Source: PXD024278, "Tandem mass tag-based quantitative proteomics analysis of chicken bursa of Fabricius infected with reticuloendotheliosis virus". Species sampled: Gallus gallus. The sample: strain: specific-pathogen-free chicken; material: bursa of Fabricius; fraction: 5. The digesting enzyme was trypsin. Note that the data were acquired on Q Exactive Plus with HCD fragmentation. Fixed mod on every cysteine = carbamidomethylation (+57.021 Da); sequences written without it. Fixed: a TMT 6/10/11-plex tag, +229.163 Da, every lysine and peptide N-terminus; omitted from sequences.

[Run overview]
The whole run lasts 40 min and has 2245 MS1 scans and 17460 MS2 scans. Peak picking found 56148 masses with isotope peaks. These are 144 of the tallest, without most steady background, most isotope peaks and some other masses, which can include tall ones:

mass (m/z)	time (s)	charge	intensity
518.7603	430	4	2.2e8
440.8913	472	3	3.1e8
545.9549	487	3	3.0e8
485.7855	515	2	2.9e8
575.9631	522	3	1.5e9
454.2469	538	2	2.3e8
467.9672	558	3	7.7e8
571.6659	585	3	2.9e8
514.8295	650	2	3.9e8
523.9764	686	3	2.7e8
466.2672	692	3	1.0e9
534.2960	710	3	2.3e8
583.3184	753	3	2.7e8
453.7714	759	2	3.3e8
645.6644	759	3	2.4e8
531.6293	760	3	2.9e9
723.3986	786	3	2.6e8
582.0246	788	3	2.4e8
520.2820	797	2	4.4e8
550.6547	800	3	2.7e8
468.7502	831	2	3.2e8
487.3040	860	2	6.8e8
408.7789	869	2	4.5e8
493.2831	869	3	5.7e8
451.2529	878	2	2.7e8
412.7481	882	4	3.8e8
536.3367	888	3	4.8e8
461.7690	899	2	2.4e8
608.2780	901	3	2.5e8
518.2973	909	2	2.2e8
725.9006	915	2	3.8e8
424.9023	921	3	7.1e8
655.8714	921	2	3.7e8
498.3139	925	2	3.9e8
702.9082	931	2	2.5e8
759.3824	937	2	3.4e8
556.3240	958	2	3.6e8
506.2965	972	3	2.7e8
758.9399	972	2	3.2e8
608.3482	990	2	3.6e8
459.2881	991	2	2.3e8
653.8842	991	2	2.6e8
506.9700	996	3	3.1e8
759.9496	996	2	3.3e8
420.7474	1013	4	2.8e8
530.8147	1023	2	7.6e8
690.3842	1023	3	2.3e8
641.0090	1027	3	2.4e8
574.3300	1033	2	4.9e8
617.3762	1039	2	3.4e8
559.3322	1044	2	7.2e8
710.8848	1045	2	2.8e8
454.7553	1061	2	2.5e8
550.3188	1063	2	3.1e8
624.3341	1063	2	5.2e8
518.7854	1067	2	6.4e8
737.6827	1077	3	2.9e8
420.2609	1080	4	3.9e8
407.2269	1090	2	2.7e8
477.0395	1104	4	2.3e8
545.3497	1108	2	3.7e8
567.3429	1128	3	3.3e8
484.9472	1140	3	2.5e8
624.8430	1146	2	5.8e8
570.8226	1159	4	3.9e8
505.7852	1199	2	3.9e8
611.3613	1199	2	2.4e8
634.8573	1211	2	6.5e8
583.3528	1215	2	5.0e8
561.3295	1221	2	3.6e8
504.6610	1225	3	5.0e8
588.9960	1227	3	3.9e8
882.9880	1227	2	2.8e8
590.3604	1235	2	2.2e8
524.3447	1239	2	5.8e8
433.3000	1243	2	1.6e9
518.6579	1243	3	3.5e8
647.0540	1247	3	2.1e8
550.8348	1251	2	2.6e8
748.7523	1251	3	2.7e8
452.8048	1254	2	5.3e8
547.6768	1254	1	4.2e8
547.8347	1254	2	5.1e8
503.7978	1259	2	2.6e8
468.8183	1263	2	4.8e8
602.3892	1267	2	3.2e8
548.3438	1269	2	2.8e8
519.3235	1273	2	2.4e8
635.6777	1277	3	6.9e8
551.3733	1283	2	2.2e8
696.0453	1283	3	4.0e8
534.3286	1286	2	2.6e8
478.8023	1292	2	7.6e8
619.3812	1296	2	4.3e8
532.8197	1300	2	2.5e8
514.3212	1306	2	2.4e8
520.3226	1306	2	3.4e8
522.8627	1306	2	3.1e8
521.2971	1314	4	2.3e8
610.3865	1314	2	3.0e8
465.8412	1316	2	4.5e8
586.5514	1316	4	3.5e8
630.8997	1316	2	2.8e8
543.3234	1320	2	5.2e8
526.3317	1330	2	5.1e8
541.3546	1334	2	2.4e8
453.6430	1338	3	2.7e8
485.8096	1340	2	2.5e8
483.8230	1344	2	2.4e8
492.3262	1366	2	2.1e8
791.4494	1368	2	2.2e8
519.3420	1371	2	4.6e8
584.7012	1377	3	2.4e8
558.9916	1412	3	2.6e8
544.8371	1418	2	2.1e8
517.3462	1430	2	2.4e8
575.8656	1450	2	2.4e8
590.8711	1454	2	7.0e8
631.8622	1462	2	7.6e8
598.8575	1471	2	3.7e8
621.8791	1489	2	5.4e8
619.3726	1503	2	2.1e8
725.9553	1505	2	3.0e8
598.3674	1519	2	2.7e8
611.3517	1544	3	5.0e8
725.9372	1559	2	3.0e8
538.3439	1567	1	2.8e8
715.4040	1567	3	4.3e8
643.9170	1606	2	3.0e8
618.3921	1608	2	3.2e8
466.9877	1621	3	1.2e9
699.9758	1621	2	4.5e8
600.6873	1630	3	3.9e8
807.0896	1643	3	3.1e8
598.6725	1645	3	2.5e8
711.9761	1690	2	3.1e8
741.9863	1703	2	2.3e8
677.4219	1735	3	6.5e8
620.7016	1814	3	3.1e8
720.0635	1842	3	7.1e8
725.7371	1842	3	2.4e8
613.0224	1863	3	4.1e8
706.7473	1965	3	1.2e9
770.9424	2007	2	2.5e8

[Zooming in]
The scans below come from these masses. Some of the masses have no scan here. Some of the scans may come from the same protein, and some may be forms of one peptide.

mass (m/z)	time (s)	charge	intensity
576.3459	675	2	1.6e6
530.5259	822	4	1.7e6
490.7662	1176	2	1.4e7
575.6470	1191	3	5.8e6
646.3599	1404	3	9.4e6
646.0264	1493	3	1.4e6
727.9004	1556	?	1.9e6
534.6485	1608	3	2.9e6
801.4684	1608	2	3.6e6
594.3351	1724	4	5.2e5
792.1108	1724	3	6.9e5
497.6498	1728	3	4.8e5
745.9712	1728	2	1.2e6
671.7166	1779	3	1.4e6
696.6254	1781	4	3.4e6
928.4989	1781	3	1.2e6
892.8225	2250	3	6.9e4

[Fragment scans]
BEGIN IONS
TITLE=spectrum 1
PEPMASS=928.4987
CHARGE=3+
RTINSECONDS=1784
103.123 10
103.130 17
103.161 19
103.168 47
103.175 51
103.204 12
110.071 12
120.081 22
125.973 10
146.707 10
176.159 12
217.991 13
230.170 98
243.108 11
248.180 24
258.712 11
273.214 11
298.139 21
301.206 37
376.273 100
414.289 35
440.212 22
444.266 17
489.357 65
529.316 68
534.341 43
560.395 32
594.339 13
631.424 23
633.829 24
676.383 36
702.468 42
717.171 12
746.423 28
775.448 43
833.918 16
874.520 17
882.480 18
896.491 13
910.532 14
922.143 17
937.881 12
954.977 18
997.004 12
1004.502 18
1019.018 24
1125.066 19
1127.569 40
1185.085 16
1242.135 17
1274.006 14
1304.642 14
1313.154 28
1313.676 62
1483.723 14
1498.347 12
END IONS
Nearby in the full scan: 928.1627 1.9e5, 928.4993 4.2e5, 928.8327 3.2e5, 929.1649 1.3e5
Best hit: AIDFVVQNALSESYGGRPDASK at M+1, confident, 99%
From: von Willebrand factor (VWF, F5XVB5)
What each peak is:
mz,ion
376.27,y1+
230.17,tag ion
529.32,b3+
775.45,b5+
534.34,y3+
1127.57,y19++
301.21,b1+
676.38,b4+
414.29,b2+
746.42,y5+
633.83,y10++
1019.02,b17++
120.08,immonium F
1125.07,b19++
954.98,y16++
1004.50,y17++
922.14,precursor-H2O+++
874.52,b6+
833.92,y14++
1185.09,y20++
273.21,a1+
243.11,int(QN)

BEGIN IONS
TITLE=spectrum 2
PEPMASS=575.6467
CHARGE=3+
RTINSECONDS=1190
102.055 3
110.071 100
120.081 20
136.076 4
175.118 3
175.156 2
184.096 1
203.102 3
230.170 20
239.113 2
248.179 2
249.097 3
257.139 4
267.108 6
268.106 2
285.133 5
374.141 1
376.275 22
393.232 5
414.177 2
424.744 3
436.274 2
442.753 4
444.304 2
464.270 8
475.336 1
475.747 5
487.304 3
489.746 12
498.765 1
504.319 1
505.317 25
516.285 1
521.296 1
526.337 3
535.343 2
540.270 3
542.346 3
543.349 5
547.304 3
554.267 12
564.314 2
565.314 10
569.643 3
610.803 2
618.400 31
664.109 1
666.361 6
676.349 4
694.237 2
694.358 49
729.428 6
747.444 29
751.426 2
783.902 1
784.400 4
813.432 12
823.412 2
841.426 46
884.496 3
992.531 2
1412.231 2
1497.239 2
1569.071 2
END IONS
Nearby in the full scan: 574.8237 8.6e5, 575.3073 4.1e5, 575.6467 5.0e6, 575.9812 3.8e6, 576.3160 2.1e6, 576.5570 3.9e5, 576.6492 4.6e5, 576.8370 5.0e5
Best hit: YATEFHELEK, confident, 99%
From: Wee1-like protein kinase (WEE1, R4GJW5)
What each peak is:
mz,ion
110.07,immonium H
694.36,b4+
841.43,b5+
618.40,y3+
747.44,y4+
505.32,y2+
376.28,y1+
120.08,immonium F
230.17,tag ion
554.27,b7++
813.43,a5+
489.75,b6++
565.31,b3+
464.27,b2+
666.36,a4+
729.43,y4-H2O+
267.11,int(HE)
285.13,int(FH)
393.23,b1+
136.08,immonium Y
442.75,y5++
257.14,int(FH-CO)
676.35,b4-H2O+
487.30,y2-H2O+
547.30,b3-H2O+
569.64,precursor-H2O+++
102.06,immonium E
884.50,y5+
249.10,int(HE-H2O)
414.18,int(EFH)
239.11,int(HE-CO)
610.80,b8++
823.41,b5-H2O+
436.27,a2+
516.29,y6++

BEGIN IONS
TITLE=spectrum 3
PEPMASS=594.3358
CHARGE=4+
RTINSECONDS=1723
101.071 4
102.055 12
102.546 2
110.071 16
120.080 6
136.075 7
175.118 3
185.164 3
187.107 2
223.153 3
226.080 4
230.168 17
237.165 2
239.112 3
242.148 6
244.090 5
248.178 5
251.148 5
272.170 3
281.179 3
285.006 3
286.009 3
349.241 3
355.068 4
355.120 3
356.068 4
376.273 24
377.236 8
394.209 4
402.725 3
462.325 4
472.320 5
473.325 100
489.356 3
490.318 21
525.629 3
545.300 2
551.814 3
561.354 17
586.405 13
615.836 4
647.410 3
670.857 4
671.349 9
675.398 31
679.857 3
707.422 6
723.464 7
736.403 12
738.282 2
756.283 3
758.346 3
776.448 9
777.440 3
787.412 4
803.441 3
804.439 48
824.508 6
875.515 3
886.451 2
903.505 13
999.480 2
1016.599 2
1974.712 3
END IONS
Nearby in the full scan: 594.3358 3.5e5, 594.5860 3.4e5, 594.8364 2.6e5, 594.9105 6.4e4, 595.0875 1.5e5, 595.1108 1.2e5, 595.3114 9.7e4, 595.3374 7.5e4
Best hit: FLANEVLQENYTHLPK, confident, 99%
From: Wee1-like protein kinase (WEE1, R4GJW5)
What each peak is:
mz,ion
473.33,y2+
804.44,b5+
675.40,b4+
376.27,y1+
490.32,b2+
230.17,tag ion
561.35,b3+
110.07,immonium H
586.41,y3+
903.51,b6+
102.06,immonium E
736.40,y10++
671.35,y9-NH3++
776.45,a5+
377.24,b1+
136.08,immonium Y
723.46,y4+
242.15,int(LQ)
824.51,y5+
120.08,immonium F
251.15,int(HL)
244.09,int(NE)
615.84,y8++
101.07,immonium Q
670.86,y9-H2O++
462.33,a2+
226.08,int(NE-H2O)
787.41,b5-NH3+
349.24,a1+
239.11,int(TH)
679.86,y9++
875.52,a6+
223.15,int(HL-CO)
1016.60,b7+
237.17,y2++

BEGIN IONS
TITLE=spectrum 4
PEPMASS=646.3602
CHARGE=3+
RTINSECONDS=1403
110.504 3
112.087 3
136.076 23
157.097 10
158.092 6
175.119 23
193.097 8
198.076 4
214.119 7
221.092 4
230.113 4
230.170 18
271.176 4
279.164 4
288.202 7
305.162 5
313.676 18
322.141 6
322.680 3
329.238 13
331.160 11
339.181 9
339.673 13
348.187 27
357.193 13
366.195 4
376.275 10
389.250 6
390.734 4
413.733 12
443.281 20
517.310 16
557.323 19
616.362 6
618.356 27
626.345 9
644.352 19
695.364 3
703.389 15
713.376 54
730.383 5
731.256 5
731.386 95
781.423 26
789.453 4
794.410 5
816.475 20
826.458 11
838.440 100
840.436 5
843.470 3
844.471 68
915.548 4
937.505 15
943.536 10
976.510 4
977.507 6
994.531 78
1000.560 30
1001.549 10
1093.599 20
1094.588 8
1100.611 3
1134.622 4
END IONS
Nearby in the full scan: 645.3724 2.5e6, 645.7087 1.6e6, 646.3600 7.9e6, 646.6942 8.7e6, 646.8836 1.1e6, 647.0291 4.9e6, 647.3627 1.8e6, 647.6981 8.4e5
Best hit: VNNSSLVGVGYTQTLR, confident, 99%
From: Non-selective voltage-gated ion channel VDAC2 (VDAC2, A0A8V0ZV58)
What each peak is:
mz,ion
838.44,y7+
731.39,b5+
994.53,y9+
844.47,b6+
713.38,b5-H2O+
1000.56,b8+
618.36,y5+
781.42,y6+
175.12,y1+
136.08,immonium Y
816.48,a6+
1093.60,y10+
443.28,b2+
644.35,b4+
557.32,b3+
230.17,tag ion
517.31,y4+
703.39,a5+
937.51,y8+
329.24,b1+
331.16,int(TQT)
826.46,b6-H2O+
943.54,b7+
157.10,int(VG)
626.35,b4-H2O+
193.10,int(GY-CO)
288.20,y2+
214.12,int(GVG)
389.25,y3+
322.14,int(GYT)
158.09,y1-NH3+
616.36,a4+
977.51,y9-NH3+
230.11,int(TQ)
915.55,a7+
271.18,y2-NH3+
221.09,int(GY)
112.09,immonium R-NH3

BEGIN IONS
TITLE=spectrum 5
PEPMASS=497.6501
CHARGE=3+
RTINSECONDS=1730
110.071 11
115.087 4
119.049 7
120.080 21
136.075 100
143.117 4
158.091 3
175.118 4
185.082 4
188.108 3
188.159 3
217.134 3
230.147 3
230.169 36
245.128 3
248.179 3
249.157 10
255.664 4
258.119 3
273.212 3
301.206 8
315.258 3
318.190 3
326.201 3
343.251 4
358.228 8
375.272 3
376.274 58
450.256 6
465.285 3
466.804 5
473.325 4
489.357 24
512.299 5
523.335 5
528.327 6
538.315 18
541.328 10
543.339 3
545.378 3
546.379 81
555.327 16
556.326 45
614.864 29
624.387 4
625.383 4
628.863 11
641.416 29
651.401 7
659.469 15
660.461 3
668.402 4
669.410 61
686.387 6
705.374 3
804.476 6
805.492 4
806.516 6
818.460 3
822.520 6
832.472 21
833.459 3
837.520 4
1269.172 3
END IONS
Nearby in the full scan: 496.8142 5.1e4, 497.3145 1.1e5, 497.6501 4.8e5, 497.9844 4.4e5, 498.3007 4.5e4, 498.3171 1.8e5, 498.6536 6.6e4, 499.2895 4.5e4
Best hit: AGPTIYLGLK, confident, 99%
From: von Willebrand factor (VWF, F5XVB5)
What each peak is:
mz,ion
136.08,immonium Y
546.38,y3+
669.41,b5+
376.27,y1+
556.33,b4+
230.17,tag ion
641.42,a5+
489.36,y2+
832.47,b6+
538.32,b4-H2O+
659.47,y4+
301.21,b1+
358.23,b2+
651.40,b5-H2O+
804.48,a6+
822.52,y5+
805.49,y5-NH3+
273.21,a1+

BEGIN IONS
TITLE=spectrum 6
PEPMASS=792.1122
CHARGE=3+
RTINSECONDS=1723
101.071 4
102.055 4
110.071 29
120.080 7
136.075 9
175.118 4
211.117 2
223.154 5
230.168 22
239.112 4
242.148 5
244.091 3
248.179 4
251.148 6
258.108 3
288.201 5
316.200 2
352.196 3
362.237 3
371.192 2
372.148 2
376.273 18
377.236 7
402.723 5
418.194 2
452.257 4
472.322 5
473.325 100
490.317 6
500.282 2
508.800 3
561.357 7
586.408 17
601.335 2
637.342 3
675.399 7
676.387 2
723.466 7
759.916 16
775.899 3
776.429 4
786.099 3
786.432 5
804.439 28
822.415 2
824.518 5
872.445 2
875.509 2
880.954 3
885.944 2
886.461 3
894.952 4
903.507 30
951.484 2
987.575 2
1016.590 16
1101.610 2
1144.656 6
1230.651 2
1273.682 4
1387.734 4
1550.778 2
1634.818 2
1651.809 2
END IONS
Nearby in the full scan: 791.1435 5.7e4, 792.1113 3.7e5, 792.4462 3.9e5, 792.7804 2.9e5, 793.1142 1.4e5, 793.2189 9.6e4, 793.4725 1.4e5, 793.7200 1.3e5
Same neutral mass as scan 3, in a different charge state and at about the same time. Shared peaks include scan 3's b5+, b6+, b7+, y1+, y2+, y3+, y4+ and y5+.
Best hit: FLANEVLQENYTHLPK, confident, 99%
From: Wee1-like protein kinase (WEE1, R4GJW5)
What each peak is:
mz,ion
473.33,y2+
903.51,b6+
110.07,immonium H
804.44,b5+
230.17,tag ion
376.27,y1+
586.41,y3+
1016.59,b7+
136.08,immonium Y
723.47,y4+
675.40,b4+
561.36,b3+
120.08,immonium F
377.24,b1+
251.15,int(HL)
490.32,b2+
1144.66,b8+
223.15,int(HL-CO)
824.52,y5+
242.15,int(LQ)
786.43,precursor-NH3+++
894.95,b13++
1273.68,b9+
101.07,immonium Q
239.11,int(TH)
102.06,immonium E
1387.73,b10+
362.24,y4++
258.11,int(QE)
244.09,int(NE)
786.10,precursor-H2O+++
352.20,int(THL)
372.15,int(QEN)
1101.61,y7+
987.58,y6+
371.19,int(LQE)
1634.82,b12-NH3+
875.51,a6+
211.12,int(TH-CO)
1230.65,y8+
885.94,b13-H2O++

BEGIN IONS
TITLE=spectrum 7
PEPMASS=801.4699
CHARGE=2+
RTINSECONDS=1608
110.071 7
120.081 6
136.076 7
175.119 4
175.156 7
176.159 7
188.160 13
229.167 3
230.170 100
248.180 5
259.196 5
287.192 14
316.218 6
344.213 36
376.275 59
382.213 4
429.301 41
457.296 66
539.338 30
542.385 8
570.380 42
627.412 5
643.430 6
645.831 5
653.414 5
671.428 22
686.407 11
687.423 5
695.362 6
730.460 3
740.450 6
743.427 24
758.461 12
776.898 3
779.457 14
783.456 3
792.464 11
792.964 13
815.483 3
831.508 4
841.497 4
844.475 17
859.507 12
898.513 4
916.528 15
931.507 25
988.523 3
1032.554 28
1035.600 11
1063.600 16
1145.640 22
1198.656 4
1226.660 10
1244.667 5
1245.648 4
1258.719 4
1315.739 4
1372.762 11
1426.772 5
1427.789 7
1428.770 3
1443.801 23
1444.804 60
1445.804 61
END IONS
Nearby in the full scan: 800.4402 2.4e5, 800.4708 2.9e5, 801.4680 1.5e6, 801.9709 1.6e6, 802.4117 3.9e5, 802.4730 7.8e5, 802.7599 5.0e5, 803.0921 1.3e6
Best hit: GGILTSTGFYK, confident, 99%
From: AT-rich interaction domain 2 (ARID2, A0A8V0YTV6)
What each peak is:
mz,ion
230.17,tag ion
457.30,b3+
376.28,y1+
570.38,b4+
429.30,a3+
344.21,b2+
539.34,y2+
1032.55,y7+
931.51,y6+
743.43,y4+
671.43,b5+
1145.64,y8+
844.48,y5+
1063.60,b9+
916.53,b8+
287.19,b1+
792.96,precursor-H2O++ M+1
859.51,b7+
758.46,b6+
686.41,y3+
1035.60,a9+
792.46,precursor-H2O++
1226.66,b10+
542.39,a4+
136.08,immonium Y
120.08,immonium F
740.45,b6-H2O+
316.22,a2+
643.43,a5+
259.20,a1+
653.41,b5-H2O+
831.51,a7+
1315.74,y10+
841.50,b7-H2O+
898.51,b8-H2O+
1258.72,y9+
730.46,a6+

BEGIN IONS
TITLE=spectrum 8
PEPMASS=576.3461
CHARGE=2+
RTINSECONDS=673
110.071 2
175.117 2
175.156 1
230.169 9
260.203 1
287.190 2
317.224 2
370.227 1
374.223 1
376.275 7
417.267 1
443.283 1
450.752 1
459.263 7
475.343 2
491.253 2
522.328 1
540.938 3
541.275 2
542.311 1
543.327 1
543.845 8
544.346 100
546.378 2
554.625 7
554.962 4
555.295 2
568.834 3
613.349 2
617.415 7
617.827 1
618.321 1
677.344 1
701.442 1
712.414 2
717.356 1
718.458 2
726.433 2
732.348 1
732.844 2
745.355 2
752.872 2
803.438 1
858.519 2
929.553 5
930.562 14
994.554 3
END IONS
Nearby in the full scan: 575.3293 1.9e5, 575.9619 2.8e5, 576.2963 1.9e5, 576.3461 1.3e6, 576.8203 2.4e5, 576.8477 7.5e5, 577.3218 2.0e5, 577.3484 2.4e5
Best hit: GM(+15.99)TAAVK, probable, 90%
From: C19orf12 homolog (C19orf12, F1NQ90)
What each peak is:
mz,ion
544.35,precursor-CH4SO++
230.17,tag ion
617.42,y4+
376.28,y1+
613.35,b5-CH4SO+
712.41,b6-CH4SO+
475.34,y2+
546.38,y3+
718.46,y5+
287.19,b1+
542.31,b4-CH4SO+
701.44,y5-NH3+
677.34,b5+
370.23,b2-CH4SO+

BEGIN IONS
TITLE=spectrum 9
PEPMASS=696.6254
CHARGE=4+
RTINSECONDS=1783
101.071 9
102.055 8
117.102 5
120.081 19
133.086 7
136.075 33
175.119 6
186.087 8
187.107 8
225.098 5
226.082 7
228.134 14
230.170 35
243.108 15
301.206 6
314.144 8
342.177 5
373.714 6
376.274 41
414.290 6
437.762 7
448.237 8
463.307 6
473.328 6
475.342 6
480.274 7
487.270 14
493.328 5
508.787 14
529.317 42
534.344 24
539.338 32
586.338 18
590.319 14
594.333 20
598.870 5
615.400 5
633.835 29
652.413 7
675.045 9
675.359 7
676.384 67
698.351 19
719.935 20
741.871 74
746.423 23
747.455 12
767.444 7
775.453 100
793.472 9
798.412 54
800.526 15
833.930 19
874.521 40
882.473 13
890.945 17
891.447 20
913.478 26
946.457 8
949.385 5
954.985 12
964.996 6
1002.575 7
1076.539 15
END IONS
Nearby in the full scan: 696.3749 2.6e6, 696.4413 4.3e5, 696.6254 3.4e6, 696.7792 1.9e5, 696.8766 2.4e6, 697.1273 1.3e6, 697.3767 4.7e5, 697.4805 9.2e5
Best hit: AIDFVVQNALSESYGGRPDASK at M+1, confident, 99%
From: von Willebrand factor (VWF, F5XVB5)
What each peak is:
mz,ion
775.45,b5+
741.87,y12++
676.38,b4+
798.41,y13++
529.32,b3+
376.27,y1+
874.52,b6+
230.17,tag ion
136.08,immonium Y
633.84,y10++
534.34,y3+
746.42,y5+
891.45,y15++ M+1
833.93,y14++
120.08,immonium F
698.35,y11++
890.95,y15++
243.11,int(QN)
508.79,y8++
590.32,y9++
228.13,int(VQ)
747.46,a5+
954.99,y16++
101.07,immonium Q
314.14,int(QNA)
102.06,immonium E
186.09,int(NA)
1002.58,b7+
480.27,y7++
463.31,y2+
373.71,y5++
301.21,b1+
414.29,b2+
342.18,int(VQN)

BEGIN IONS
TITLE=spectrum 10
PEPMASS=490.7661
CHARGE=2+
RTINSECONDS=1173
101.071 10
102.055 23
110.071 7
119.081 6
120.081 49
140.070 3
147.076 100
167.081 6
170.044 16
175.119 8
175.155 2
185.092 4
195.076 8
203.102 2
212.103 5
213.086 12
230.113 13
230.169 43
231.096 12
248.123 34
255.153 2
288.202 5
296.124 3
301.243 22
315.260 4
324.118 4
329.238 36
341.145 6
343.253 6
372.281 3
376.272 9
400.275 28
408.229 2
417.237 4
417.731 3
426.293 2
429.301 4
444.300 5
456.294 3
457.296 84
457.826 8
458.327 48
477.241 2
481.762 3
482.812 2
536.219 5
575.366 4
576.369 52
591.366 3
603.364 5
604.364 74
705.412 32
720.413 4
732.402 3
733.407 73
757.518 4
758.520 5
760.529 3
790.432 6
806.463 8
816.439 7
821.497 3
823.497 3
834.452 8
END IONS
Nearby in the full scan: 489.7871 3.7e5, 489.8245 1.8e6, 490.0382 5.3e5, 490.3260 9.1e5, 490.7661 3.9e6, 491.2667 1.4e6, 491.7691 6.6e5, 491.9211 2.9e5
Best hit: VAGFETQ, confident, 99%
From: Cytotoxic granule associated RNA binding protein TIA1 (TIA1, A0A8V0Z7W1)
What each peak is:
mz,ion
147.08,y1+
457.30,b3+
604.36,b4+
733.41,b5+
576.37,a4+
120.08,immonium F
230.17,tag ion
329.24,b1+
248.12,y2+
705.41,a5+
400.28,b2+
102.06,immonium E
301.24,a1+
230.11,y2-H2O+
231.10,y2-NH3+
101.07,immonium Q
806.46,a6+
834.45,b6+
816.44,b6-H2O+
429.30,a3+
372.28,a2+
481.76,precursor-H2O++

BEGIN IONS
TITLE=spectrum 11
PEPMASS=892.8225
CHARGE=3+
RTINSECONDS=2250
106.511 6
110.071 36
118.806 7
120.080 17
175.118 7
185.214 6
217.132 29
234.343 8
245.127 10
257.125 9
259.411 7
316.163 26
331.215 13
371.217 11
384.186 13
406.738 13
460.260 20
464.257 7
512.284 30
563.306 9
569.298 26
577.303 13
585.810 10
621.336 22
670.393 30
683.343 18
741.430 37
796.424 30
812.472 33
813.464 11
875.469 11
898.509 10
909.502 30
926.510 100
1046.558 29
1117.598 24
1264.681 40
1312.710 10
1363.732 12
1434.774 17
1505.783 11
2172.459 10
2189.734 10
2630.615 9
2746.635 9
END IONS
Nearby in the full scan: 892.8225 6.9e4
Best hit: TEPLAANPFAAVFAHLLNPAPER at M+1, confident, 99%
From: CCR4-NOT transcription complex subunit 11 (CNOT11, A0A1D5PEY3)
What each peak is:
mz,ion
926.51,b7+
1264.68,y11+
741.43,b5+
110.07,immonium H
812.47,b6+
796.42,y7+
909.50,y8+
670.39,b4+
217.13,int(PF-CO)
1046.56,y9+
316.16,int(PFA)
569.30,y5+
1117.60,y10+
460.26,b2+
683.34,y6+
120.08,immonium F
1434.77,y13+
384.19,y3-NH3+
331.22,b1+
1363.73,y12+
875.47,y16++
1312.71,b11+
898.51,a7+
245.13,int(PF)
257.13,int(AAN)
175.12,y1+

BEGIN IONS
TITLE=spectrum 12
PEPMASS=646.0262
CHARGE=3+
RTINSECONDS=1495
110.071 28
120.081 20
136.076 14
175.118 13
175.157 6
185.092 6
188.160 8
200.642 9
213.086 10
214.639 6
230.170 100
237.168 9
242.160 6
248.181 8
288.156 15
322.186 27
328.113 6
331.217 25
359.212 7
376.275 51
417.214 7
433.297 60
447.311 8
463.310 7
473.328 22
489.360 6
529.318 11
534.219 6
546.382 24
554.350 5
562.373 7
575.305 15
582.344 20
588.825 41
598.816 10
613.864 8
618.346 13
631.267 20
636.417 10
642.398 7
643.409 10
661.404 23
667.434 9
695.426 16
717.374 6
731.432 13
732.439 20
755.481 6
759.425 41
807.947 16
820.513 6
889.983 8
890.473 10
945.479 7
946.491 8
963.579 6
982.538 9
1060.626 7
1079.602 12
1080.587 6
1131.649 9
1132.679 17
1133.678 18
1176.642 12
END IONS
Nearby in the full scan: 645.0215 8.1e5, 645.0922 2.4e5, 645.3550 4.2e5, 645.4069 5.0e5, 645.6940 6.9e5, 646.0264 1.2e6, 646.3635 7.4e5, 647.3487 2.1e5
Best hit: TPM(+15.99)AIPPSYADLGK at M+1, confident, 98%
From: Non-selective voltage-gated ion channel VDAC2 (VDAC2, A0A8V0ZV58)
What each peak is:
mz,ion
230.17,tag ion
433.30,y2+
376.28,y1+
759.43,b5+
588.83,y9++
331.22,b1+
546.38,y3+
661.40,y4+
582.34,b4-CH4SO+
732.44,y5+
631.27,int(PPSYAD)
695.43,b5-CH4SO+
575.31,b3+
136.08,immonium Y
731.43,a5+
1176.64,y9+
982.54,y7+
534.22,int(PSYAD)

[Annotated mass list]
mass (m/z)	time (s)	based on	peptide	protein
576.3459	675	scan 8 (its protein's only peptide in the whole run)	GM(+15.99)TAAVK	C19orf12 (rests on one peptide)
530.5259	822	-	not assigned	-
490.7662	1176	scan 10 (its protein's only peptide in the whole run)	VAGFETQ	TIA1 (rests on one peptide)
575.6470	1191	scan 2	YATEFHELEK	WEE1
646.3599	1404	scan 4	VNNSSLVGVGYTQTLR	VDAC2
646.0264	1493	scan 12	TPM(+15.99)AIPPSYADLGK at M+1	VDAC2
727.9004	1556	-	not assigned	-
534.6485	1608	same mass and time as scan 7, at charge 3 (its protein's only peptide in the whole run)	GGILTSTGFYK	ARID2 (rests on one peptide)
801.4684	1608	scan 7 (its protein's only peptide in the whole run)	GGILTSTGFYK	ARID2 (rests on one peptide)
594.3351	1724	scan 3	FLANEVLQENYTHLPK	WEE1
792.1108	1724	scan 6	FLANEVLQENYTHLPK	WEE1
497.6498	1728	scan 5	AGPTIYLGLK	VWF
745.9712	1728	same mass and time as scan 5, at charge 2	AGPTIYLGLK	VWF
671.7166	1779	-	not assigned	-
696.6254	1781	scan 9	AIDFVVQNALSESYGGRPDASK at M+1	VWF
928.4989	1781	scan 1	AIDFVVQNALSESYGGRPDASK at M+1	VWF
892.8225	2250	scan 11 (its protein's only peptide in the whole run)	TEPLAANPFAAVFAHLLNPAPER at M+1	CNOT11 (rests on one peptide)

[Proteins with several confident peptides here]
- Scans 1, 5 and 9: 2 peptides of von Willebrand factor (VWF, F5XVB5). These scans cover residues 1314-1323 and 1757-1778 of its 2800 residues.
- Scans 2, 3 and 6: 2 peptides of Wee1-like protein kinase (WEE1, R4GJW5). These scans cover residues 291-300 and 478-493 of its 641 residues.
- Scans 4 and 12: 2 peptides of Non-selective voltage-gated ion channel VDAC2 (VDAC2, A0A8V0ZV58). These scans cover residues 32-45 and 270-285 of its 316 residues.